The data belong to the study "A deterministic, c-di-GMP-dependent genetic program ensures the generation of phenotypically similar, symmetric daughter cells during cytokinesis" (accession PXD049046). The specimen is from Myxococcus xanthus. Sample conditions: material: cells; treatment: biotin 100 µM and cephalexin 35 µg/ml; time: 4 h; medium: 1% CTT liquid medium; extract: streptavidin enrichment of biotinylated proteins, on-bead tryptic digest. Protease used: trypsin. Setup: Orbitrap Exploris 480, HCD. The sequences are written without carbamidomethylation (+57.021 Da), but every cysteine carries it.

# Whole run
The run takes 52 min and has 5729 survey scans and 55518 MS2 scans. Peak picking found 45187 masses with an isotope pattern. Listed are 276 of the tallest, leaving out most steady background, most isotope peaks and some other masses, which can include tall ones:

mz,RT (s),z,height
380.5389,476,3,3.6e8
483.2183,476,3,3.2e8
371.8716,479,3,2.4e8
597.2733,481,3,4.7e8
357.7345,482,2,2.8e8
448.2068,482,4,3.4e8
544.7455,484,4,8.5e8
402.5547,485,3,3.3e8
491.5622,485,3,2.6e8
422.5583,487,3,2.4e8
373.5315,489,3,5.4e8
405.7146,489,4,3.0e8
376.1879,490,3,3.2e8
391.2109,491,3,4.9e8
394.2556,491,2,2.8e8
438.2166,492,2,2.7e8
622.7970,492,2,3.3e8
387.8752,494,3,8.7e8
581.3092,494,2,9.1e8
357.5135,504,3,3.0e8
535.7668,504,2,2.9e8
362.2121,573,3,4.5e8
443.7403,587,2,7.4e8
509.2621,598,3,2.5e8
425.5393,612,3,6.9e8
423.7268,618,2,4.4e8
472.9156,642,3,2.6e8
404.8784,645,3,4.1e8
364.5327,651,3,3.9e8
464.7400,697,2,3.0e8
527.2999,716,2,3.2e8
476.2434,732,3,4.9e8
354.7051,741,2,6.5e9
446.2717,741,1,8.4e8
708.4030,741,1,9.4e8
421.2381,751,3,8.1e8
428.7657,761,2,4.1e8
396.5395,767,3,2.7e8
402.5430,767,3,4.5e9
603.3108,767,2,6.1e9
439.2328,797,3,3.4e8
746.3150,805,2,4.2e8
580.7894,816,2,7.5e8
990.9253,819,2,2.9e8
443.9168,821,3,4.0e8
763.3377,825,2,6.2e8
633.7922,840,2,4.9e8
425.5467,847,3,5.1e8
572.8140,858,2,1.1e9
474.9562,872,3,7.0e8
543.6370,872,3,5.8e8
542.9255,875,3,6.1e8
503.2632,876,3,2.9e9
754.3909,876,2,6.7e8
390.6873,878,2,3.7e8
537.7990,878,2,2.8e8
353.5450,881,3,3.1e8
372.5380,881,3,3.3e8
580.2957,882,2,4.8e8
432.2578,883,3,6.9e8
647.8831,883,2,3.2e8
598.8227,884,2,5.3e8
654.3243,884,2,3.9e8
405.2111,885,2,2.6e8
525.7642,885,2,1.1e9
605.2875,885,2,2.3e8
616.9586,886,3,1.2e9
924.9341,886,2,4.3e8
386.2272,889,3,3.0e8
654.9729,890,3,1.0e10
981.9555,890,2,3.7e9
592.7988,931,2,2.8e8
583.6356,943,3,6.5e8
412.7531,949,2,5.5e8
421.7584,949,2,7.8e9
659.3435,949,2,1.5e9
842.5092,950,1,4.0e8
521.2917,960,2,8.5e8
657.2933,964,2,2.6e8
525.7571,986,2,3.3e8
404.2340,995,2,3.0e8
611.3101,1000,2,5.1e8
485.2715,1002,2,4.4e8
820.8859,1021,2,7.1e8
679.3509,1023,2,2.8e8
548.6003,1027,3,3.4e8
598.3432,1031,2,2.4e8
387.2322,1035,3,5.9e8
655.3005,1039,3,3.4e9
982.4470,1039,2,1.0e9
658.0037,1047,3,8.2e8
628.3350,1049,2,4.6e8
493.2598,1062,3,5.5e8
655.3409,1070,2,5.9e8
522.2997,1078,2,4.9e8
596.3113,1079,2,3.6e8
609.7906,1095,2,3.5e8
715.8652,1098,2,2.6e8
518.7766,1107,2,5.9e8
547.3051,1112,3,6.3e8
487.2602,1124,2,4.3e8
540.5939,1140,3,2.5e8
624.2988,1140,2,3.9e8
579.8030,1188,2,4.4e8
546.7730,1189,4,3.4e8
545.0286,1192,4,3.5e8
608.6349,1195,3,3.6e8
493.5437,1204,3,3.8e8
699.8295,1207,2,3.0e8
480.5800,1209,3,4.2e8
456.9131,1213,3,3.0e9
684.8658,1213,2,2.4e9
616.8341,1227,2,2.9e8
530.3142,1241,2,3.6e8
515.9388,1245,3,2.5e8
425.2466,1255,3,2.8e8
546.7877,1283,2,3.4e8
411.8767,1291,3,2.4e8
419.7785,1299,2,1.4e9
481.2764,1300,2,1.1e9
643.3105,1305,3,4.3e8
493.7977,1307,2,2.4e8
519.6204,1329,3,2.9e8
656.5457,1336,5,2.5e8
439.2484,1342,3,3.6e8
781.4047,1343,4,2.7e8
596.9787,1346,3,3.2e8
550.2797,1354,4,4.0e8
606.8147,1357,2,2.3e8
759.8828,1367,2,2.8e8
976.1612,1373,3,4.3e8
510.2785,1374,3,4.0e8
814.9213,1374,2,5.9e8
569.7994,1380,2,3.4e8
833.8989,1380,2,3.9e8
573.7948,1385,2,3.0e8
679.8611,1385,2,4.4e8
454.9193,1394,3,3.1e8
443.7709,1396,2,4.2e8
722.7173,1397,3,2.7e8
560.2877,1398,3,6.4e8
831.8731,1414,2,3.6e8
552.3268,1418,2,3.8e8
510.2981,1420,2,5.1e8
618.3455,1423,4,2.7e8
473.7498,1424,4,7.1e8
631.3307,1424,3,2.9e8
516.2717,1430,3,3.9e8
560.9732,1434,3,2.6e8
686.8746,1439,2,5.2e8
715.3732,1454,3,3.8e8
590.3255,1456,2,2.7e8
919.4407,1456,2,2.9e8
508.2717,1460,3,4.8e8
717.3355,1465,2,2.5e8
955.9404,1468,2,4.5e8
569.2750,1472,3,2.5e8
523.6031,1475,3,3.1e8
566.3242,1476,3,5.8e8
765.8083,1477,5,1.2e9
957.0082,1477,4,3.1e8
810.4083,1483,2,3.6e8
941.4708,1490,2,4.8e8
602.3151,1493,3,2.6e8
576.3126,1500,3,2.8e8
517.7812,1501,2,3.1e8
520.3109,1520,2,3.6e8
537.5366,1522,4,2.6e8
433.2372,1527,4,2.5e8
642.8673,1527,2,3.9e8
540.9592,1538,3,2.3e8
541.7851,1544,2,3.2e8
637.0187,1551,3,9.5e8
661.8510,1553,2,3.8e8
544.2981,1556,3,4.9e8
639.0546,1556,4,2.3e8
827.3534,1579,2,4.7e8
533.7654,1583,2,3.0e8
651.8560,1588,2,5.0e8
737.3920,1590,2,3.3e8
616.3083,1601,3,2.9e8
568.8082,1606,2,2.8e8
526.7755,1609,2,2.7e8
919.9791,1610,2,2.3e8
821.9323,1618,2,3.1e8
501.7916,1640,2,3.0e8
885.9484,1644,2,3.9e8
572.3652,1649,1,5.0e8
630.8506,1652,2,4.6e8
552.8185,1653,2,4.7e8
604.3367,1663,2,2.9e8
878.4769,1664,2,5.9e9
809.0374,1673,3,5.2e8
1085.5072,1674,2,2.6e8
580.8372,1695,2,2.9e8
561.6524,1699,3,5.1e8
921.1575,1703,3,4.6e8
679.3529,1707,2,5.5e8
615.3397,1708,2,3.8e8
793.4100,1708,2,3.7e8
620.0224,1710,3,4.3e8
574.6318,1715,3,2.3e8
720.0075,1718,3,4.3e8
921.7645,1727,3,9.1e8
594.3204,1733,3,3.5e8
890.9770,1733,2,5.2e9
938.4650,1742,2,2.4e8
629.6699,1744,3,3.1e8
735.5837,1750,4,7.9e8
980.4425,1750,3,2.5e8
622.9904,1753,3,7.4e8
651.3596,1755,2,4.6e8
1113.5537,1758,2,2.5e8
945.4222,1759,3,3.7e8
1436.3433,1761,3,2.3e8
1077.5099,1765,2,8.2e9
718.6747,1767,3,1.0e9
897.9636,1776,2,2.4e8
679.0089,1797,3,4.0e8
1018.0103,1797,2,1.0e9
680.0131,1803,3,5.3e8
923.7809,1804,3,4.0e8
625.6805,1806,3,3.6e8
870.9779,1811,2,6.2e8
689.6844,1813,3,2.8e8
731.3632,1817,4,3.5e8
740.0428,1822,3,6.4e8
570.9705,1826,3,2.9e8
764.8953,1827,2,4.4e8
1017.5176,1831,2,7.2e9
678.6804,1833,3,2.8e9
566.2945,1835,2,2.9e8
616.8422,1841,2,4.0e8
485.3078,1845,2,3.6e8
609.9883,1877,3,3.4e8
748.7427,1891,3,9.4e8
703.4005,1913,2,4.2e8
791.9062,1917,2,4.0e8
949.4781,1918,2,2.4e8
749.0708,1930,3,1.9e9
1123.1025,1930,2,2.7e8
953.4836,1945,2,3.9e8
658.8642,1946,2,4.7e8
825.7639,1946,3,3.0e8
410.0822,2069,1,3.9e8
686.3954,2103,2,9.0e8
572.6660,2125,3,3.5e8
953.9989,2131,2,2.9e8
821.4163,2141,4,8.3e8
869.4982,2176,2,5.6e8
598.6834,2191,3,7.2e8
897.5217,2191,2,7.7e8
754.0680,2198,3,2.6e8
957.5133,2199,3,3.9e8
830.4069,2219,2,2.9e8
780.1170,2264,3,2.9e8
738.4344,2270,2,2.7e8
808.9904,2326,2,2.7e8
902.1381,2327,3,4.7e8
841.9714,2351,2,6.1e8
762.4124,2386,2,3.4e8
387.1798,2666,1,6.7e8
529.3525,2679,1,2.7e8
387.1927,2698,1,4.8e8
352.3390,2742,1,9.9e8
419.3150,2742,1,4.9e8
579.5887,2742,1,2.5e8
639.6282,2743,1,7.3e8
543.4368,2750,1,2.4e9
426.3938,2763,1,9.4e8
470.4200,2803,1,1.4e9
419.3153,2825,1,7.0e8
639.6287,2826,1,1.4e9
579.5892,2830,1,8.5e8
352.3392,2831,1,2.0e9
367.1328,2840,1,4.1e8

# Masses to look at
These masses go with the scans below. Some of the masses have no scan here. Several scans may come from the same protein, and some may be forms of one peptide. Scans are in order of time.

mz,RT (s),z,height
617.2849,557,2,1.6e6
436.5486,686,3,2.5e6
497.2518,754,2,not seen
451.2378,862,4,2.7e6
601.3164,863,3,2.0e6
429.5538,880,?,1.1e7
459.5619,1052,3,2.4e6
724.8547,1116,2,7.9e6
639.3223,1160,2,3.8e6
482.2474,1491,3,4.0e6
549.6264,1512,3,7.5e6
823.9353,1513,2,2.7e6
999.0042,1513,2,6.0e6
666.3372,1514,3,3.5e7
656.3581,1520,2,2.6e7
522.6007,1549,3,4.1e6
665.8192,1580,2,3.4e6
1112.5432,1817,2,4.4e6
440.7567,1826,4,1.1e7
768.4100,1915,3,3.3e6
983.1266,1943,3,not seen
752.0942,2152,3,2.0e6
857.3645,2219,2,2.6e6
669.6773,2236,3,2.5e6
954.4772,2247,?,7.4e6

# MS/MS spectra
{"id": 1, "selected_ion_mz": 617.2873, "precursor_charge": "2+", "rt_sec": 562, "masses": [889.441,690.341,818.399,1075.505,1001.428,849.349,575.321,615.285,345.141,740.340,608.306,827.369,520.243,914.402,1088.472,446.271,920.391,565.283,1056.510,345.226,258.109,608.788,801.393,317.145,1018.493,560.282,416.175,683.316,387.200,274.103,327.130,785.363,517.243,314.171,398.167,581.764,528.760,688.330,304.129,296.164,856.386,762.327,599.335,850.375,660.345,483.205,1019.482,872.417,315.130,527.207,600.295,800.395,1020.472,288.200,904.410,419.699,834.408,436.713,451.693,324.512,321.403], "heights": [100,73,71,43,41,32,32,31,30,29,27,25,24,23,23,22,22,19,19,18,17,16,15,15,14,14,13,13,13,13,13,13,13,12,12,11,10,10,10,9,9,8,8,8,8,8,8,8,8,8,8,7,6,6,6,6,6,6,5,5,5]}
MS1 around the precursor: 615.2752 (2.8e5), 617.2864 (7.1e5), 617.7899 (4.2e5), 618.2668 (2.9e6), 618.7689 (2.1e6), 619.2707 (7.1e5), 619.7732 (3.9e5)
Explained peaks: int(GEA) 258.109 | int(SGE) 274.103 | y2 288.200 | int(AQD) 315.130 | a4 317.145 | b4-H2O 327.130 | b4 345.141 | y3 345.226 | b5-H2O 398.167 | b5 416.175 | y8-NH3^2 436.713 | y4 446.271 | b6-NH3 527.207 | y5 575.321 | y11^2 581.764 | y6 690.341 | y7-H2O 800.395 | y7 818.399 | y8-NH3 872.417 | y8 889.441 | y9 1018.493 | y10 1075.505
Candidate peptides:
  ASGEAQDETGLR [confident, 99%]
Source protein: Non-ribosomal peptide synthetase (MXAN_4296, Q1D4F2)
Another precursor seems to contribute: EALASM(+15.99)GGNPDR, 2+, precursor 617.28. Ions: b3 314.171 | y3 387.200 | y6 615.285 | y8 849.349 | y9 920.391

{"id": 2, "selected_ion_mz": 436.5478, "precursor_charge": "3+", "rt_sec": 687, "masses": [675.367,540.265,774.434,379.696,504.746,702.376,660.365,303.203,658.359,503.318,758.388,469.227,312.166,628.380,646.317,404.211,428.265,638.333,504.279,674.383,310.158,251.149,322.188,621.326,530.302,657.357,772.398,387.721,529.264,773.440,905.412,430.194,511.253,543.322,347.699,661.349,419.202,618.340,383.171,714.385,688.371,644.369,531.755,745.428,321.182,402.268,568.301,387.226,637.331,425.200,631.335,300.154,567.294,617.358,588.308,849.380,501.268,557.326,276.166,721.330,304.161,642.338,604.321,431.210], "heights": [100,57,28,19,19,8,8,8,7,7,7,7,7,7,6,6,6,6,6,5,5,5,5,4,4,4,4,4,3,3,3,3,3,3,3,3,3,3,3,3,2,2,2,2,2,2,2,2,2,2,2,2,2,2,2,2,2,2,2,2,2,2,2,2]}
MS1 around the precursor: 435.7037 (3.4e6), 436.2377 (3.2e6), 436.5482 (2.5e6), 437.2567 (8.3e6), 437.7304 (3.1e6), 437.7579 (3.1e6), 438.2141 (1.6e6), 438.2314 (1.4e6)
Explained peaks: b3 300.154 | y2 304.161 | y4^2 312.166 | y6-NH3^2 425.200 | y7^2 469.227 | y8^2 504.746 | y9-NH3^2 531.755 | y9^2 540.265 | y5-NH3 721.330 | y6-NH3 849.380
Candidate peptides:
  DLAAAQDRYER [confident, 99%]
Source protein: Arginine--tRNA ligase (argS, Q8KRC6)
Another precursor seems to contribute: VVGDTVGVK, 2+, precursor 437.26. Ions: y3 303.203 | y4 402.268 | y5 503.318 | y7 675.367 | y8 774.434

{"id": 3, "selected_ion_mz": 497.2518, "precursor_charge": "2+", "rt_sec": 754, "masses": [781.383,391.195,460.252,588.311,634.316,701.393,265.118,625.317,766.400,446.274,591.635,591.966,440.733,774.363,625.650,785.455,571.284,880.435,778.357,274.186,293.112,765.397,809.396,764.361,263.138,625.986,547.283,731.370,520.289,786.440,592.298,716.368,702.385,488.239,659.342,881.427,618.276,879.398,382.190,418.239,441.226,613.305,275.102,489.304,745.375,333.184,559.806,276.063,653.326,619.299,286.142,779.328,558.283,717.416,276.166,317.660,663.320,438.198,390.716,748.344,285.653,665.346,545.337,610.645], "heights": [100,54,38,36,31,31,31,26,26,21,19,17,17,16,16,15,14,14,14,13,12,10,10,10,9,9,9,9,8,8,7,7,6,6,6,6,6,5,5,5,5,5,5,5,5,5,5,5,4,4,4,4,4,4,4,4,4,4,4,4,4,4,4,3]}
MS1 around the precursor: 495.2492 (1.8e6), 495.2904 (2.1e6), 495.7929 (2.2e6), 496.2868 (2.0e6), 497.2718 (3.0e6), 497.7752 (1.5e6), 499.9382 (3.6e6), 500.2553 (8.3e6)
Explained peaks: a2 265.118 | y2 274.186 | b2-H2O 275.102 | y5-H2O^2 285.653 | y5-NH3^2 286.142 | b2 293.112 | y4 460.252 | y5-NH3 571.284 | y5 588.311 | y6 701.393
Candidate peptides:
  EYLQGEVR [confident, 99%]
Source protein: Non-ribosomal peptide synthetase (MXAN_4296, Q1D4F2)

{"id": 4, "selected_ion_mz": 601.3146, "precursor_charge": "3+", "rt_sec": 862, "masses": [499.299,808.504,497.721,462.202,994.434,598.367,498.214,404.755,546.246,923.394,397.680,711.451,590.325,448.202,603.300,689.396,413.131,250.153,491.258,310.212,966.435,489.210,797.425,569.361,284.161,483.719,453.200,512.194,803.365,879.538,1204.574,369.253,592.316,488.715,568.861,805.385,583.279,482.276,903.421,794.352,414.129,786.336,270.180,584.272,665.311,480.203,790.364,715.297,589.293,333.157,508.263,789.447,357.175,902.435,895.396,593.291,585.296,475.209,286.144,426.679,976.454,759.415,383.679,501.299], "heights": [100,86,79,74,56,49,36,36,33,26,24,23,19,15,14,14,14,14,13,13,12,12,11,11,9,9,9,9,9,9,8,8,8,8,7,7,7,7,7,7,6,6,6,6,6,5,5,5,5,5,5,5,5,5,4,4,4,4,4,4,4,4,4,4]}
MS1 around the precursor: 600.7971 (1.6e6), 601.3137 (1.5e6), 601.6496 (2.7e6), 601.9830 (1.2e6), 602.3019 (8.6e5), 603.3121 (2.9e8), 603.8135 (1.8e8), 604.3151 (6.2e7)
Explained peaks: y4^2 250.153 | int(PIV) 310.212 | b6^2 333.157 | b7^2 397.680 | y7^2 404.755 | b8-H2O^2 453.200 | b8^2 462.202 | y4-NH3 482.276 | b9-H2O^2 488.715 | b9-NH3^2 489.210 | b9^2 497.721 | y4 499.299 | b10^2 546.246 | y5 598.367 | b6 665.311 | y6 711.451 | b7 794.352 | y14^2 797.425 | y7 808.504 | y8 879.538 | a8 895.396 | b8 923.394 | a9 966.435 | b9 994.434 | b11 1204.574
Candidate peptides:
  AHDRGQEEAPIVPVQR [confident, 99%]
Source protein: Non-ribosomal peptide synthetase (MXAN_4296, Q1D4F2)

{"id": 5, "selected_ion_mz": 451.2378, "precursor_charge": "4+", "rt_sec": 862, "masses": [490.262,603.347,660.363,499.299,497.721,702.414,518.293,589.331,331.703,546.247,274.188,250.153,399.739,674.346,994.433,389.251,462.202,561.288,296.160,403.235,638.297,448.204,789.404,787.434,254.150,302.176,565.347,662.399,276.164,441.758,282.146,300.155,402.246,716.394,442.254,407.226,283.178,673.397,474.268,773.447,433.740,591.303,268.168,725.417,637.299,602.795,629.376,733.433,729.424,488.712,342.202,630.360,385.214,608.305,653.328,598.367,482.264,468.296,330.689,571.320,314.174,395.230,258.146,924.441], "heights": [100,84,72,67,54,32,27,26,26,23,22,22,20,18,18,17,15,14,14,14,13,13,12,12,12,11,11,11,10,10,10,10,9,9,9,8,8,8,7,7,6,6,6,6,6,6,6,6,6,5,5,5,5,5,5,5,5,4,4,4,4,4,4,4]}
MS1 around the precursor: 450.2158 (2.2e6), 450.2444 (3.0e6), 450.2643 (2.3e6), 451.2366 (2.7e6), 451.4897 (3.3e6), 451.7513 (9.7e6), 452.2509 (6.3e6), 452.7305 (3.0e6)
Same neutral mass as scan 4, in a different charge state and at about the same time. Recurring here: scan 4's b8^2, b9, b9^2, b10^2, y4, y4^2 and y5.
Explained peaks: y4^2 250.153 | y3 402.246 | b8^2 462.202 | b9-H2O^2 488.712 | b9^2 497.721 | y4 499.299 | b10^2 546.247 | y5 598.367 | b11^2 602.795 | b9 994.433
Candidate peptides:
  AHDRGQEEAPIVPVQR [probable, 90%]
Source protein: Non-ribosomal peptide synthetase (MXAN_4296, Q1D4F2)
Another precursor seems to contribute: ELAAEITR, 2+, precursor 451.75. Ions: y3 389.251 | y4 518.293 | y5 589.331 | y6 660.363 | y7 773.447

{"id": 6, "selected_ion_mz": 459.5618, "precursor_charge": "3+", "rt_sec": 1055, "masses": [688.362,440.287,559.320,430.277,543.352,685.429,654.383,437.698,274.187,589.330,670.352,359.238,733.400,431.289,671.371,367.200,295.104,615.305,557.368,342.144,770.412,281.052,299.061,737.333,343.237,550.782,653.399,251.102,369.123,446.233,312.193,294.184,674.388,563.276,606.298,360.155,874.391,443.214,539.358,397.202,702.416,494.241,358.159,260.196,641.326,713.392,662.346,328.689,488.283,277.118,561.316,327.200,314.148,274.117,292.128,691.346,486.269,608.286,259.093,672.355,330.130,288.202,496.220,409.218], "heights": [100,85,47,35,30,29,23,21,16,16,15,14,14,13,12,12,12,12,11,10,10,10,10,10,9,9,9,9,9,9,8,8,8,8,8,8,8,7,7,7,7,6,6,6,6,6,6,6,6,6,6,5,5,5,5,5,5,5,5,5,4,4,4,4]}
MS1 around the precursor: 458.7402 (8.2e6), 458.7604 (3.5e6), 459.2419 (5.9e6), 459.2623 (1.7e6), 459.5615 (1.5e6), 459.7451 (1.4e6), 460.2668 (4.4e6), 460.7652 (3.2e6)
Explained peaks: b2 277.118 | y8^2 437.698 | y9^2 494.241 | y10^2 550.782 | y11-H2O^2 606.298 | y6 608.286 | y11^2 615.305 | y7 737.333 | y8 874.391
Candidate peptides:
  FELLHEDTSGTK [probable, 90%]
Source protein: Queuine tRNA-ribosyltransferase (tgt, Q1D3B4)
Another precursor seems to contribute: ETFVPPVK, 2+, precursor 458.76. Ions: y3 343.237 | y4 440.287 | y5 539.358 | b7 770.412

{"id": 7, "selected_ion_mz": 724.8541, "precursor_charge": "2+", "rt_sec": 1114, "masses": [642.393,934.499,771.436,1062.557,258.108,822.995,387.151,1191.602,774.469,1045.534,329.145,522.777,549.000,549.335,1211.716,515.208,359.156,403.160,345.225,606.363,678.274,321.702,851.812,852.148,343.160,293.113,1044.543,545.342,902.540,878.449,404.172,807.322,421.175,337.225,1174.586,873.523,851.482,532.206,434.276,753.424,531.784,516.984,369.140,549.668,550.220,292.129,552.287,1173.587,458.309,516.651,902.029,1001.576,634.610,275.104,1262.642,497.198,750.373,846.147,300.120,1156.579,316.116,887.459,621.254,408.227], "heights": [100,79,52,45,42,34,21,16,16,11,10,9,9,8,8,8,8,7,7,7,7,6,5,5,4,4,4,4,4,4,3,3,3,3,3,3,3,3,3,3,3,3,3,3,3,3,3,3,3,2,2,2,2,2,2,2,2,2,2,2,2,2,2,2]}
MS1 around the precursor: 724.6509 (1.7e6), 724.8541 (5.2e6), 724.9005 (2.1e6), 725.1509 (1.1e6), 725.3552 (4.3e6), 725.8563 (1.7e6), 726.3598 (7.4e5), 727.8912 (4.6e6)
Explained peaks: b3 258.108 | int(YE-H2O) 275.104 | int(QY) 292.129 | int(YE) 293.113 | y6^2 321.702 | int(AEQ) 329.145 | y3 345.225 | a4 359.156 | b4-H2O 369.140 | b4 387.151 | int(EQY-H2O) 403.160 | int(EQY) 421.175 | y4 458.309 | b5-H2O 497.198 | b5 515.208 | y9-H2O^2 522.777 | y9^2 531.784 | y5 545.342 | y6 642.393 | b6 678.274 | y7-H2O 753.424 | y7 771.436 | b7 807.322 | y8 934.499 | y9-H2O 1044.543 | y9-NH3 1045.534 | y9 1062.557 | y10-H2O 1173.587 | y10-NH3 1174.586 | y10 1191.602 | y11 1262.642
Candidate peptides:
  DAAEQYEPSLVAR [confident, 99%]
Source protein: Arginine--tRNA ligase (argS, Q8KRC6)

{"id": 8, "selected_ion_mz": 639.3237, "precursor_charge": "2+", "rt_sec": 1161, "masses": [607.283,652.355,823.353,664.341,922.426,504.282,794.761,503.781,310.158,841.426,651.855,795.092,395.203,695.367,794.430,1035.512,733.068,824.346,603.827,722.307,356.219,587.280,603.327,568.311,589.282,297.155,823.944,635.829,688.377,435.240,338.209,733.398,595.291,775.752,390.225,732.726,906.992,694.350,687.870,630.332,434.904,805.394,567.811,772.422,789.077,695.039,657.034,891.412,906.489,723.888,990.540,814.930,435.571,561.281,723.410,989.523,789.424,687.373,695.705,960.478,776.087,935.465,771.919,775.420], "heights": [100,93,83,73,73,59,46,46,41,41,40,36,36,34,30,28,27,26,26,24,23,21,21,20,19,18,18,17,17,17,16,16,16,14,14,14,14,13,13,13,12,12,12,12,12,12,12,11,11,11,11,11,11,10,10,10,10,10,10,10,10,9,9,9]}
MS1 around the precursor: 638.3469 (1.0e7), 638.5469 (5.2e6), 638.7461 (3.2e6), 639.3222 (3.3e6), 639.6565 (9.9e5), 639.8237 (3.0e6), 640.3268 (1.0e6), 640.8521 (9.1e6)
Explained peaks: b3-H2O 338.209 | b3 356.219 | y3 395.203 | y5-H2O 589.282 | y5 607.283 | y6 722.307 | y7 823.353 | y8 922.426 | y9 1035.512
Candidate peptides:
  ELIVTDPDGYR [confident, 99%]
Source protein: Glyoxalase (BHS09_30630, A0A4Y6APG3)

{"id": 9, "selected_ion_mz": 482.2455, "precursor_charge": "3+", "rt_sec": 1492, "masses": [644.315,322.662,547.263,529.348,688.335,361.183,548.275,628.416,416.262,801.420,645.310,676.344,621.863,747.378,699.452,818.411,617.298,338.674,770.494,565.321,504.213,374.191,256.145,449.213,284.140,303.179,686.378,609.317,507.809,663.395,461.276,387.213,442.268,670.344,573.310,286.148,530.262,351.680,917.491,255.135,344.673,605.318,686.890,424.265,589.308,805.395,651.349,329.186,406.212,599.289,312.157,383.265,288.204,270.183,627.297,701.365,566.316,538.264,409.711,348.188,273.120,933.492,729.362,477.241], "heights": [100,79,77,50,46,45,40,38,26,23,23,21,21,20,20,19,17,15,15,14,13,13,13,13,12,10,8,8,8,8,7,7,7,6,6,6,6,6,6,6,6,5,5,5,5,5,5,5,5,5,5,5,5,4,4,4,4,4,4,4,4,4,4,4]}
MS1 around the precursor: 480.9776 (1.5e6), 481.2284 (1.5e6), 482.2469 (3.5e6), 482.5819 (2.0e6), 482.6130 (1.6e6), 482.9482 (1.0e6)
Explained peaks: int(PW-CO) 256.145 | y2-NH3 273.120 | int(PW) 284.140 | y5^2 322.662 | b6^2 344.673 | y3 361.183 | b4 442.268 | int(KEMD) 504.213 | y4 547.263 | b5 573.310 | y5-NH3 627.297 | y5 644.315 | b6 688.335 | b7 801.420
Candidate peptides:
  ALKEMDLPWADR [confident, 99%]
Source protein: Arginine--tRNA ligase (argS, Q8KRC6)

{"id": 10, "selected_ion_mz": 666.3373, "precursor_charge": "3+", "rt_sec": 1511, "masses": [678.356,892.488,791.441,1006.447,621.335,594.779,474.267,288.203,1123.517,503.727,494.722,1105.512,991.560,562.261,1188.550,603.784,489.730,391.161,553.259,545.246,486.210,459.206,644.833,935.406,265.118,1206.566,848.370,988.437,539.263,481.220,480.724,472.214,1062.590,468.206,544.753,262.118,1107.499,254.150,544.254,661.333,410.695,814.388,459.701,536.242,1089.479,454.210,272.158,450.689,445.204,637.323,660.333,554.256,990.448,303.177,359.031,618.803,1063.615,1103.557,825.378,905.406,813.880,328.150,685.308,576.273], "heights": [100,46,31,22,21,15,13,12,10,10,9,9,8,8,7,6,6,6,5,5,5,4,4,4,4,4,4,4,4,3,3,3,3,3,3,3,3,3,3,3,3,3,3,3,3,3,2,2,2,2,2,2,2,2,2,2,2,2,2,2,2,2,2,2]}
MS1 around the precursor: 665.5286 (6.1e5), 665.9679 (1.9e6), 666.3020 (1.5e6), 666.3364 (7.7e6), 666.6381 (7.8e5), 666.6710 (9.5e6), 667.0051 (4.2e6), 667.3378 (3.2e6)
Explained peaks: int(AVT-H2O) 254.150 | int(GFG) 262.118 | int(AVT) 272.158 | y2 288.203 | b3 328.150 | int(GFGE) 391.161 | b8-H2O^2 459.206 | b8-NH3^2 459.701 | b8^2 468.206 | y4 474.267 | b9-H2O^2 494.722 | b9^2 503.727 | b10-H2O^2 544.254 | b10-NH3^2 544.753 | b10^2 553.259 | b11-H2O^2 594.779 | b11^2 603.784 | y5 621.335 | b12^2 660.333 | y6-NH3 661.333 | y6 678.356 | b6 685.308 | y7 791.441 | b7 848.370 | y8 892.488 | b8 935.406 | b9-H2O 988.437 | y9 991.560 | b9 1006.447 | y10 1062.590 | b10 1105.512 | b11-H2O 1188.550 | b11 1206.566
Candidate peptides:
  TPEKDNYSAVTIGFGEIR [confident, 99%]
Source protein: Large ribosomal subunit protein uL3 (rplC, Q1D706)

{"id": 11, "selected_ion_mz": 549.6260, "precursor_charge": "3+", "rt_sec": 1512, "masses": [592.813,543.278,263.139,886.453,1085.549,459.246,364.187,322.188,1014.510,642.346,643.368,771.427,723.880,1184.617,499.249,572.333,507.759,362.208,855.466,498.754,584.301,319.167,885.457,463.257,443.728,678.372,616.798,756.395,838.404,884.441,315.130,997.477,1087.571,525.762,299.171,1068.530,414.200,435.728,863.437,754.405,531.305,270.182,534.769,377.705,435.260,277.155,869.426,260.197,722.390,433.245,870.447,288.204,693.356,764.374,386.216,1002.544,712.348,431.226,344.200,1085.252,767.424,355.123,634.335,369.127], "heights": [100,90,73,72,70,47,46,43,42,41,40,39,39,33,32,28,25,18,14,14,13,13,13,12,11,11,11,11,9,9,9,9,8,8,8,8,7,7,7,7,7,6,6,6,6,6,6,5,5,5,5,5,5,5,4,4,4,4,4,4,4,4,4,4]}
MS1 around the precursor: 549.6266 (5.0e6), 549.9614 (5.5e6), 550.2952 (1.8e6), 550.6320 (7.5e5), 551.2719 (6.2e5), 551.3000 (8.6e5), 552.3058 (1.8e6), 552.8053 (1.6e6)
Explained peaks: int(YV) 263.139 | int(VVA) 270.182 | int(LY) 277.155 | int(VAQ) 299.171 | int(AQD) 315.130 | y2 322.188 | int(YVV) 362.208 | b3 364.187 | y6-NH3^2 377.705 | y6^2 386.216 | int(VAQD) 414.200 | int(YVVA) 433.245 | a4 435.260 | y7^2 443.728 | y3 459.246 | b4 463.257 | y8-H2O^2 498.754 | y8-NH3^2 499.249 | y8^2 507.759 | y9-NH3^2 534.769 | y9^2 543.278 | y4 572.333 | y10-NH3^2 584.301 | y10^2 592.813 | y11^2 642.346 | y5 643.368 | y12^2 723.880 | y6-NH3 754.405 | y6 771.427 | y7-NH3 869.426 | y7 886.453 | y8-NH3 997.477 | y8 1014.510 | y9-NH3 1068.530 | y9 1085.549 | y10 1184.617
Candidate peptides:
  SLYVVAQDQALHFR [confident, 99%]
Source protein: Arginine--tRNA ligase (argS, Q8KRC6)

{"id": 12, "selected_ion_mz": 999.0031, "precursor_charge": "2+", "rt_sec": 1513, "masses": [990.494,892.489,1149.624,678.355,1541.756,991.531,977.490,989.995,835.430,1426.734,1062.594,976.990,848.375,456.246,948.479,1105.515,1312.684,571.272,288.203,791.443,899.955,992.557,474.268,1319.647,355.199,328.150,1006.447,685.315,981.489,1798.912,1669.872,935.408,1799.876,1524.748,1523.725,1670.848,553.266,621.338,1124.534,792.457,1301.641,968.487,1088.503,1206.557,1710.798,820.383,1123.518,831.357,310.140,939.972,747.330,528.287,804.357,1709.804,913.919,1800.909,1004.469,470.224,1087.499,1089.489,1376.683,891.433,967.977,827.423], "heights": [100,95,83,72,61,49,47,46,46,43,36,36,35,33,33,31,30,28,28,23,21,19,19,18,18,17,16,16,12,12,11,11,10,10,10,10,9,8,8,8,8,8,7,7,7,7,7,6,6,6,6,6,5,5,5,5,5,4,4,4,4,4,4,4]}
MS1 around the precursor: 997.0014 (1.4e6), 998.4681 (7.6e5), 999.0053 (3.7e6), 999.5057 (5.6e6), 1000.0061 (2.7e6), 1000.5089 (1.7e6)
The same neutral mass as scan 10, in a different charge state and at about the same time. Recurring here: scan 10's b11, y2, y4, y5, y6, y7, y8 and y10.
Explained peaks: y2 288.203 | b3-H2O 310.140 | b3 328.150 | int(PEK) 355.199 | b4 456.246 | int(PEKD) 470.224 | y4 474.268 | b10^2 553.266 | b5 571.272 | y5 621.338 | y6 678.355 | b6 685.315 | int(PEKDNY) 747.330 | y7 791.443 | a7 820.383 | b7-NH3 831.357 | y15^2 835.430 | b7 848.375 | y16-NH3^2 891.433 | y8 892.489 | y16^2 899.955 | b8 935.408 | y17-NH3^2 939.972 | y17^2 948.479 | p-H2O^2 989.995 | p-NH3^2 990.494 | b9 1006.447 | y10 1062.594 | b10-H2O 1087.499 | b10-NH3 1088.503 | b10 1105.515 | y11 1149.624 | b11 1206.557 | b12-H2O 1301.641 | y12 1312.684 | b12 1319.647 | b13 1376.683 | y13 1426.734 | b14 1523.725 | y14-NH3 1524.748 | y14 1541.756 | y15 1669.872 | b16 1709.804 | b16+i 1710.798 | y16 1798.912
Candidate peptides:
  TPEKDNYSAVTIGFGEIR [confident, 99%]
Source protein: Large ribosomal subunit protein uL3 (rplC, Q1D706)

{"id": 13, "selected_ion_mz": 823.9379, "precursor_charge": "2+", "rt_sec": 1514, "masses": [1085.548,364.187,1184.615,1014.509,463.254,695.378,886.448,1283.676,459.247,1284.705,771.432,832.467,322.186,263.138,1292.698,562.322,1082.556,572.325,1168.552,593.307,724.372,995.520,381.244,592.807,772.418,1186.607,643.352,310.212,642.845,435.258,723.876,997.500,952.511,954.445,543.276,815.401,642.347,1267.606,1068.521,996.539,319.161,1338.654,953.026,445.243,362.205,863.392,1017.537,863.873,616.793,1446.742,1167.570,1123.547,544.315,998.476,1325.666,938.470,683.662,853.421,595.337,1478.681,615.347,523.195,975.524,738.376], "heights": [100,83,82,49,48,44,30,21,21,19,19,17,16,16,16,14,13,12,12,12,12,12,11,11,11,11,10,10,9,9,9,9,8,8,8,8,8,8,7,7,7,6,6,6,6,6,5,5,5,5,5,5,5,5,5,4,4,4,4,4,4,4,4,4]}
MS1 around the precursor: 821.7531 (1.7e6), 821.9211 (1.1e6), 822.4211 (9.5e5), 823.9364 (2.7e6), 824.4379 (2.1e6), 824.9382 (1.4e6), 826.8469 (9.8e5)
Same neutral mass as scan 11, at another charge and at about the same time. Shared peaks include scan 11's y7, y8, y9, y9^2, y10, y10^2, y11^2 and y12^2.
Explained peaks: int(YV) 263.138 | y2 322.186 | int(YVV) 362.205 | b3 364.187 | a4 435.258 | b4-H2O 445.243 | y3 459.247 | b4 463.254 | y9^2 543.276 | b5-H2O 544.315 | b5 562.322 | y4 572.325 | y10^2 592.807 | y10^2+i 593.307 | b6-H2O 615.347 | y11^2 642.347 | y11^2+i 642.845 | y11^2+2i 643.352 | y12^2 723.876 | y12^2+i 724.372 | y6 771.432 | y7 886.448 | y8-NH3 997.500 | y8 1014.509 | y9-NH3 1068.521 | y9 1085.548 | y10-NH3 1167.570 | y10 1184.615 | y11 1283.676 | b12 1325.666 | y12 1446.742
Candidate peptides:
  SLYVVAQDQALHFR [confident, 99%]
Source protein: Arginine--tRNA ligase (argS, Q8KRC6)

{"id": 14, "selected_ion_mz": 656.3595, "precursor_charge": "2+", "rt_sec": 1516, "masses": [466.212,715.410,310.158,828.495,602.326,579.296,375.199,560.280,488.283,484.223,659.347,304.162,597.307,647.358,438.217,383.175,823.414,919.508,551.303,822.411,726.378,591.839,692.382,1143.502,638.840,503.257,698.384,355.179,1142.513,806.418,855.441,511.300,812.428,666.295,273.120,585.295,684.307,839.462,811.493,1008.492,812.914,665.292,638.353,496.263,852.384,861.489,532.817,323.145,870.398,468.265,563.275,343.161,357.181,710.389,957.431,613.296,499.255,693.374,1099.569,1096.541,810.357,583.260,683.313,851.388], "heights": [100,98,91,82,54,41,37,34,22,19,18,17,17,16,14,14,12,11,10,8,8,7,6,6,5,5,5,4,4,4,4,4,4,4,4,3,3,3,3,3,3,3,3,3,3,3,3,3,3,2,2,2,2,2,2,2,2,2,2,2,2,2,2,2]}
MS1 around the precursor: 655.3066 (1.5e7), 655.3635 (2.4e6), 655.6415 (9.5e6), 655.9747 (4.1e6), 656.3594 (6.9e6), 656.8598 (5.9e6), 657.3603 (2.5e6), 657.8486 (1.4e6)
Explained peaks: y2 304.162 | y3 375.199 | b2-H2O 466.212 | int(K(+226.08)I) 468.265 | b2 484.223 | y4 488.283 | b7-NH3^2 496.263 | b3-H2O 579.296 | y5-NH3 585.295 | y8^2 591.839 | b3 597.307 | y5 602.326 | p-H2O^2 647.358 | b4-H2O 692.382 | y6-NH3 698.384 | b4 710.389 | y6 715.410 | b5-H2O 806.418 | y7 828.495 | b6-H2O 919.508
Candidate peptides:
  EK(+226.08)ILNLAER [probable, 90%]
Source protein: Large ribosomal subunit protein uL3 (rplC, Q1D706)

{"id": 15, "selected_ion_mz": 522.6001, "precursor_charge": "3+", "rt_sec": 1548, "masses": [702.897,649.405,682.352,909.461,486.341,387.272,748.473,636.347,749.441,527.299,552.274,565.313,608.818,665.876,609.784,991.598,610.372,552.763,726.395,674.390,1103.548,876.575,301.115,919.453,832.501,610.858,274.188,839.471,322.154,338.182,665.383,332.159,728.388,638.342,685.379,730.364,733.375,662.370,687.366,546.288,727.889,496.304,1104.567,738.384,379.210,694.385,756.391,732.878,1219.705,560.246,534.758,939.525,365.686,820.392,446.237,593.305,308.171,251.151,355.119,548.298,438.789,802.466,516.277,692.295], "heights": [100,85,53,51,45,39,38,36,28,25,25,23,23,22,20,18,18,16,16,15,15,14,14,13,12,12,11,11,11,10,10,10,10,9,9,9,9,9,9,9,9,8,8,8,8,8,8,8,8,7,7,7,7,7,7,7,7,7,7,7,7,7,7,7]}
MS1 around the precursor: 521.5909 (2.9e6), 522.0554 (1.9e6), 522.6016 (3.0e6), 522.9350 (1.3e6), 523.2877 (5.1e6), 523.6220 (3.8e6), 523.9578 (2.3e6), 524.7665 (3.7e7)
Explained peaks: int(LGH) 308.171 | b3-H2O 332.159 | y2 338.182 | int(GHC) 355.119 | y9^2 552.274 | y4 565.313 | y10^2 608.818 | y5 636.347 | y11^2 682.352 | y12^2 732.878 | y12^2+i 733.375 | y6 749.441 | y7 909.461 | y9 1103.548
Candidate peptides:
  TTFLGHCIANIYR [confident, 99%]
Source protein: Arginine--tRNA ligase (argS, Q8KRC6)
Another precursor seems to contribute: YGQDLDKVYVLVR, 3+, precursor 523.29. Ions: y2 274.188 | y3 387.272 | y4 486.341 | y5 649.405 | b6 692.295 | y6 748.473 | b8 919.453 | y8 991.598 | y10 1219.705

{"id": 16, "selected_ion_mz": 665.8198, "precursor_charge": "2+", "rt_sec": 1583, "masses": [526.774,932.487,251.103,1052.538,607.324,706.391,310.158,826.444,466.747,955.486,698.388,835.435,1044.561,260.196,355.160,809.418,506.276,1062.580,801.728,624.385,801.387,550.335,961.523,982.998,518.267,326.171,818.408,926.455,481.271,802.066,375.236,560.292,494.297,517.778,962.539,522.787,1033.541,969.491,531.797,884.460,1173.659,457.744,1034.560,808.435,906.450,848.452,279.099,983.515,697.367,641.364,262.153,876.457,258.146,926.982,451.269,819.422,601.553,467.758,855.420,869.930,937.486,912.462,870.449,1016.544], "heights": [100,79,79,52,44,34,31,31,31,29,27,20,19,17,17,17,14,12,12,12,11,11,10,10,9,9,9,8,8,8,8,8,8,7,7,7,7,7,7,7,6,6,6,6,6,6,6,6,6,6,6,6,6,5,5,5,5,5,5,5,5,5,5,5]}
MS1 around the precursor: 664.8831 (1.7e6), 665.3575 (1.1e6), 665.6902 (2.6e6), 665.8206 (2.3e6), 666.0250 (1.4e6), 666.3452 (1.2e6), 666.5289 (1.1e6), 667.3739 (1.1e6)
Explained peaks: a2 251.103 | y2 260.196 | b2 279.099 | int(PEQ) 355.160 | y4 494.297 | y9^2 526.774 | y5 641.364 | y6 698.388 | y7-H2O 808.435 | y7-NH3 809.418 | y7 826.444 | y8 955.486 | y9 1052.538
Candidate peptides:
  DYPEQGFSFIK [confident, 99%]
Source protein: Non-ribosomal peptide synthetase (MXAN_4296, Q1D4F2)

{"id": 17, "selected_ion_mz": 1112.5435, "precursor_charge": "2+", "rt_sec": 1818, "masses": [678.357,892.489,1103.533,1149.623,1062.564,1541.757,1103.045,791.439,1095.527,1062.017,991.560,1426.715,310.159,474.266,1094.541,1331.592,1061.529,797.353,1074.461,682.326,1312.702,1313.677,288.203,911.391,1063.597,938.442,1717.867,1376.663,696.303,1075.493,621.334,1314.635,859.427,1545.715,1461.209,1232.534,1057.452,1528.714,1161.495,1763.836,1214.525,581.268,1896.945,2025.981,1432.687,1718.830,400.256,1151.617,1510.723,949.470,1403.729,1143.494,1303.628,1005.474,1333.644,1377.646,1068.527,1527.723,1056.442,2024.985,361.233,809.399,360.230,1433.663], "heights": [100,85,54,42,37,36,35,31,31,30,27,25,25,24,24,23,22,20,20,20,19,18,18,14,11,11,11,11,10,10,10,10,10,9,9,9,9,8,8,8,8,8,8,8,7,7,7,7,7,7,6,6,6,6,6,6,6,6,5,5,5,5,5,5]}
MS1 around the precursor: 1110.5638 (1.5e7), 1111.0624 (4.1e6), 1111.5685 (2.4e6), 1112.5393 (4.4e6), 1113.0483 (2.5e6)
Explained peaks: y2 288.203 | y4 474.266 | y5 621.334 | y6 678.357 | b4 682.326 | int(PEK(+226.08)D) 696.303 | y7 791.439 | b5 797.353 | y8 892.489 | b6 911.391 | y9 991.560 | b7-H2O 1056.442 | b7-H2O+i 1057.452 | y17^2 1061.529 | b7 1074.461 | p-H2O^2 1103.045 | p-NH3^2 1103.533 | b8-H2O 1143.494 | y11 1149.623 | b8 1161.495 | b9-H2O 1214.525 | b9 1232.534 | y12 1312.702 | b10 1331.592 | y13 1426.715 | b12-H2O 1527.723 | b12-NH3 1528.714 | y14 1541.757 | b12 1545.715 | y16 2024.985 | y16+i 2025.981
Candidate peptides:
  TPEK(+226.08)DNYSAVTIGFGEIR at M+1 [probable, 90%]
Source protein: Large ribosomal subunit protein uL3 (rplC, Q1D706)

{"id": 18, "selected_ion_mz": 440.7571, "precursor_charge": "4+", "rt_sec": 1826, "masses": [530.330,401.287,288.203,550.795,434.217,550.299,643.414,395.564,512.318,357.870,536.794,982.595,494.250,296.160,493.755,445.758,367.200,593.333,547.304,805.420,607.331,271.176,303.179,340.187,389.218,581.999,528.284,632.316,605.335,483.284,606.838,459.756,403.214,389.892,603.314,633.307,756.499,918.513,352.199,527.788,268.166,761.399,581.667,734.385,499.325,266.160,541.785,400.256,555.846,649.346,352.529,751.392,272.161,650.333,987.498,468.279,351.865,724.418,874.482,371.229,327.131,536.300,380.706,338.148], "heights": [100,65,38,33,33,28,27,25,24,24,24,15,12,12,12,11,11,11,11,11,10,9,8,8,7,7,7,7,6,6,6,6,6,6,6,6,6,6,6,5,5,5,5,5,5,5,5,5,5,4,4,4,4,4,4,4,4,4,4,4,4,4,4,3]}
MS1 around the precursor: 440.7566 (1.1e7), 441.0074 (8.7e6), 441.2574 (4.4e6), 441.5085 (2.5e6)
Explained peaks: int(HK) 266.160 | y2-NH3 271.176 | y2 288.203 | b3-NH3 296.160 | int(AEH) 338.148 | int(PEL) 340.187 | b4-NH3 367.200 | b7-H2O^2 380.706 | y3 401.287 | int(KPEL) 468.279 | y12^3 483.284 | b9-H2O^2 493.755 | b9-NH3^2 494.250 | y4-H2O 512.318 | y4 530.330 | b10-H2O^2 550.299 | b10-NH3^2 550.795 | y9^2 555.846 | b11-H2O^2 606.838 | b11-NH3^2 607.331 | b6-H2O 632.316 | y5 643.414 | b6 650.333 | y12^2 724.418 | y6 756.499 | b7-NH3 761.399 | y8 982.595 | b9-NH3 987.498
Candidate peptides:
  QALAEHKPELLELLR [confident, 99%]
Source protein: Non-ribosomal peptide synthetase (MXAN_4296, Q1D4F2)

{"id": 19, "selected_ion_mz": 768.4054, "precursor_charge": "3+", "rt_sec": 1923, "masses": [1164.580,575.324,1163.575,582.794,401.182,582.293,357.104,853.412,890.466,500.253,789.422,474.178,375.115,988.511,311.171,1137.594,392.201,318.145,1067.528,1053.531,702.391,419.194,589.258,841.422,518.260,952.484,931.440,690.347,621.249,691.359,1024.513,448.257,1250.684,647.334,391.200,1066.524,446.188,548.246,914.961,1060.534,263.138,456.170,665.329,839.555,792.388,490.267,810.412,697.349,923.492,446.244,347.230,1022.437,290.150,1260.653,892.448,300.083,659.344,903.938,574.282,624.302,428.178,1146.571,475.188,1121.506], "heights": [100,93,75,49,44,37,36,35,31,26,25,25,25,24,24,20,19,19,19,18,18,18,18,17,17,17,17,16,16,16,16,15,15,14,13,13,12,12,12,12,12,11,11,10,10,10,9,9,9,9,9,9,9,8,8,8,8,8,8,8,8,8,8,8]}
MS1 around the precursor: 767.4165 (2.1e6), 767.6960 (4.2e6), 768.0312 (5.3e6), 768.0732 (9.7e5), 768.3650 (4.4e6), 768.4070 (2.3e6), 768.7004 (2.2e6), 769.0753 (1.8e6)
Explained peaks: y10-H2O^2 518.260 | y18^3 659.344 | y7 702.391 | y8 789.422 | y9 890.466 | b17-H2O^2 914.961 | b18^2 952.484 | y18^2 988.511 | b9 1024.513 | y10 1053.531 | b10 1137.594 | b11 1250.684
Candidate peptides:
  DVLPDHLAYILYTSGSTGRPK [probable, 90%]
Source protein: Non-ribosomal peptide synthetase (MXAN_4296, Q1D4F2)
Another precursor seems to contribute: DDSGVFPGYTVPNVYDPMISK, 3+, precursor 767.70. Ions: y3 347.230 | b4 375.115 | y5 575.324 | b6 621.249 | y6 690.347 | y7 853.412 | y9 1066.524 | y10 1163.575

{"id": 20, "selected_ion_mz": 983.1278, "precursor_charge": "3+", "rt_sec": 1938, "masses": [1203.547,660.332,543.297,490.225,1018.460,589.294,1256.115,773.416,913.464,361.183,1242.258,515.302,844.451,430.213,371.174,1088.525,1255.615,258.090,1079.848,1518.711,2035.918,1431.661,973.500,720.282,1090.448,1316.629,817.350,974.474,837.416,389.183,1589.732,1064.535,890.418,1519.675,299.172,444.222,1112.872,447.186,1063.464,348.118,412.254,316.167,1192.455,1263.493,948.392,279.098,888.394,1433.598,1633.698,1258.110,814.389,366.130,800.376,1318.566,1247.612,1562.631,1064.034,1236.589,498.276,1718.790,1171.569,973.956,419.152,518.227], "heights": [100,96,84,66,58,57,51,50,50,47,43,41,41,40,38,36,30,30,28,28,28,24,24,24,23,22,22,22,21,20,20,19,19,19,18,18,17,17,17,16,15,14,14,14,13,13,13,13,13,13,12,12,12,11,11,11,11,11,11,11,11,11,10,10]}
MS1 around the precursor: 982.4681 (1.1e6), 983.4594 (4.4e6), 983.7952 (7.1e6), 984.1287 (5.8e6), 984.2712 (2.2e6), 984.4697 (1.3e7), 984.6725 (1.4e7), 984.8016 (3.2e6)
Explained peaks: none made
Candidate peptides: not identified

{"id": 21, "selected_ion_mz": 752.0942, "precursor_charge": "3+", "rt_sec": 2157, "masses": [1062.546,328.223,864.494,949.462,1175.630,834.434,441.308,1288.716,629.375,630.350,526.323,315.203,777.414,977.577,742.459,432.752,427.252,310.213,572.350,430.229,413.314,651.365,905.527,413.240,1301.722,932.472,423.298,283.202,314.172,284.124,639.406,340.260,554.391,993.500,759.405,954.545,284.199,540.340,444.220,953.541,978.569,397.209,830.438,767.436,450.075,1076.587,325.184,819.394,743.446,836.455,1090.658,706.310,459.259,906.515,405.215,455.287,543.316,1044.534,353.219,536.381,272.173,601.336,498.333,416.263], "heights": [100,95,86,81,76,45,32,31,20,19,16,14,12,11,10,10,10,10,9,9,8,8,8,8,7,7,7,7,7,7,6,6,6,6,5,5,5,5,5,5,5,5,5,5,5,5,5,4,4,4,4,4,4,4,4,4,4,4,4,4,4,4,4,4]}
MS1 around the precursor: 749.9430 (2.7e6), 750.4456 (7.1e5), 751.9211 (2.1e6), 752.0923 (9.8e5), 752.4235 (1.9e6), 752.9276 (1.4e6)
Explained peaks: b3 405.215 | y4 416.263 | y6 572.350 | b5 601.336 | y7 629.375 | y13^2 651.365 | y8 742.459 | y9 905.527 | b9 953.541 | b9+i 954.545 | y13 1301.722
Candidate peptides:
  YLQPVPVGVPGELYIGGVGLAR [probable, 90%]
Source protein: Non-ribosomal peptide synthetase (MXAN_4296, Q1D4F2)
Another precursor seems to contribute: TLIILDGFSLDAPK, 2+, precursor 751.92. Ions: y3 315.203 | b3 328.223 | y4 430.229 | b4 441.308 | y5 543.316 | b5 554.391 | y6 630.350 | y7 777.414 | y8 834.434 | y9 949.462 | y10 1062.546 | y11 1175.630 | y12 1288.716

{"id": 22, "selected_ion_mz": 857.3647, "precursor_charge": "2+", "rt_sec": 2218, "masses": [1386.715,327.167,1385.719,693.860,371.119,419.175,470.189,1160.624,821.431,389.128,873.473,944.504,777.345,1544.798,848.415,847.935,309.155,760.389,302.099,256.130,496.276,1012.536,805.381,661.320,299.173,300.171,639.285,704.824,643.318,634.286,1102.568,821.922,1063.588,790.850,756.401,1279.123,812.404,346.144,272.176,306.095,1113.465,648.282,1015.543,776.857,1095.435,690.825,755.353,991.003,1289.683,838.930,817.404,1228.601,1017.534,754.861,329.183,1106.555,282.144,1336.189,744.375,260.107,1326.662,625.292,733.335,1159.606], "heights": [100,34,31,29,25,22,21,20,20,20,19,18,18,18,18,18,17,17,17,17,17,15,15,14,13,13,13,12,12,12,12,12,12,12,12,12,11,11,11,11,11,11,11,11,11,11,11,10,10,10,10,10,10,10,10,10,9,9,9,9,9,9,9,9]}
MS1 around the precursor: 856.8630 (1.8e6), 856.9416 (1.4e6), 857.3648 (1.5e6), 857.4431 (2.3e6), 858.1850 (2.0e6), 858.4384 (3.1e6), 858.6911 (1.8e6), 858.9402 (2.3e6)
Explained peaks: none made
Candidate peptides: no peptide assigned

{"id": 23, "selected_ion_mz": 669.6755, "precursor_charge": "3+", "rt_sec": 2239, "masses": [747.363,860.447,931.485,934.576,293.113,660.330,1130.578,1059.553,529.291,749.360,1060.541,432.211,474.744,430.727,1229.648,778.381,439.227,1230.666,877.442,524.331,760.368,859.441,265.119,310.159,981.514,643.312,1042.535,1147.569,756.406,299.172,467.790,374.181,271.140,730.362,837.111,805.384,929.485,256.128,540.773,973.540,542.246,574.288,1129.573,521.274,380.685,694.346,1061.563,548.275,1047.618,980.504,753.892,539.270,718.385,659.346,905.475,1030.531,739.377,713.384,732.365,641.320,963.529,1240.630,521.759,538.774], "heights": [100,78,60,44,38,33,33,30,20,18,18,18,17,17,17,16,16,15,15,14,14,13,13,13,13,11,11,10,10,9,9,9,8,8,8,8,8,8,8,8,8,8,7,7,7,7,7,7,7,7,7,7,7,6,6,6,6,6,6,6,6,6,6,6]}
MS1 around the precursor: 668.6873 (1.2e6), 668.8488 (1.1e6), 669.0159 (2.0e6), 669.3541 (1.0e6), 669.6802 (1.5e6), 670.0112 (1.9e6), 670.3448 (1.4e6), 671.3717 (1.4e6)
Explained peaks: int(AQA) 271.140 | int(VAQ) 299.172 | y4^2 374.181 | y5^2 430.727 | y7-H2O^2 521.274 | y7-NH3^2 521.759 | y2 529.291 | y3 660.330 | y4 747.363 | b9-H2O 760.368 | y5 860.447 | b10 877.442 | y6 931.485 | b13-H2O 1129.573 | y8 1130.578 | b13 1147.569 | y9 1229.648
Candidate peptides:
  AFGGSATSVVAQALSMK(+226.08)R [possible, 40%]
Source protein: BlaI/MecI/CopY family transcriptional regulator (HNV28_36505, A0A4Y6CCP5), if the peptide is right

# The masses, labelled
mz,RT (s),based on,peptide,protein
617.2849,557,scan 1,ASGEAQDETGLR,Non-ribosomal peptide synthetase (Q1D4F2)
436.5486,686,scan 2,DLAAAQDRYER,argS
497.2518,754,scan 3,EYLQGEVR,Non-ribosomal peptide synthetase (Q1D4F2)
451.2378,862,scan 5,AHDRGQEEAPIVPVQR,Non-ribosomal peptide synthetase (Q1D4F2)
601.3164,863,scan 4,AHDRGQEEAPIVPVQR,Non-ribosomal peptide synthetase (Q1D4F2)
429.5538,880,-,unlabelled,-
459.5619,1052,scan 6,FELLHEDTSGTK,tgt
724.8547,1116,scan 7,DAAEQYEPSLVAR,argS
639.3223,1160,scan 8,ELIVTDPDGYR,Glyoxalase (A0A4Y6APG3)
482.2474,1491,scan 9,ALKEMDLPWADR,argS
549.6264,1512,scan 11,SLYVVAQDQALHFR,argS
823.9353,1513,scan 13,SLYVVAQDQALHFR,argS
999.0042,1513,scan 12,TPEKDNYSAVTIGFGEIR,rplC
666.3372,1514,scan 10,TPEKDNYSAVTIGFGEIR,rplC
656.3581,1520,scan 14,EK(+226.08)ILNLAER,rplC
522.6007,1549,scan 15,TTFLGHCIANIYR,argS
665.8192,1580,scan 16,DYPEQGFSFIK,Non-ribosomal peptide synthetase (Q1D4F2)
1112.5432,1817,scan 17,TPEK(+226.08)DNYSAVTIGFGEIR at M+1,rplC
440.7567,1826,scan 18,QALAEHKPELLELLR,Non-ribosomal peptide synthetase (Q1D4F2)
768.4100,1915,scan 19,DVLPDHLAYILYTSGSTGRPK,Non-ribosomal peptide synthetase (Q1D4F2)
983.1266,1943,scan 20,unlabelled,-
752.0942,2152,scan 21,YLQPVPVGVPGELYIGGVGLAR,Non-ribosomal peptide synthetase (Q1D4F2)
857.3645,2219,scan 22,unlabelled,-
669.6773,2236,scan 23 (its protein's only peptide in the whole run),AFGGSATSVVAQALSMK(+226.08)R (only a guess),"BlaI/MecI/CopY family transcriptional regulator (A0A4Y6CCP5), if the peptide is right (rests on one peptide)"
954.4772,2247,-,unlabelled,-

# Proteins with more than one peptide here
- Scans 1, 3, 4, 5, 16, 18, 19 and 21: 7 peptides of Non-ribosomal peptide synthetase (MXAN_4296, Q1D4F2). These scans cover residues 39-69, 251-258, 426-437, 670-690, 759-769 and 864-885 of its 1435 residues.
- Scans 2, 7, 9, 11, 13 and 15: 5 peptides of Arginine--tRNA ligase (argS, Q8KRC6). These scans cover residues 138-150, 313-323, 329-342, 347-358 and 499-511 of its 573 residues.
- Scans 10, 12, 14 and 17: 2 peptides of Large ribosomal subunit protein uL3 (rplC, Q1D706). These scans cover residues 39-65 of its 224 residues.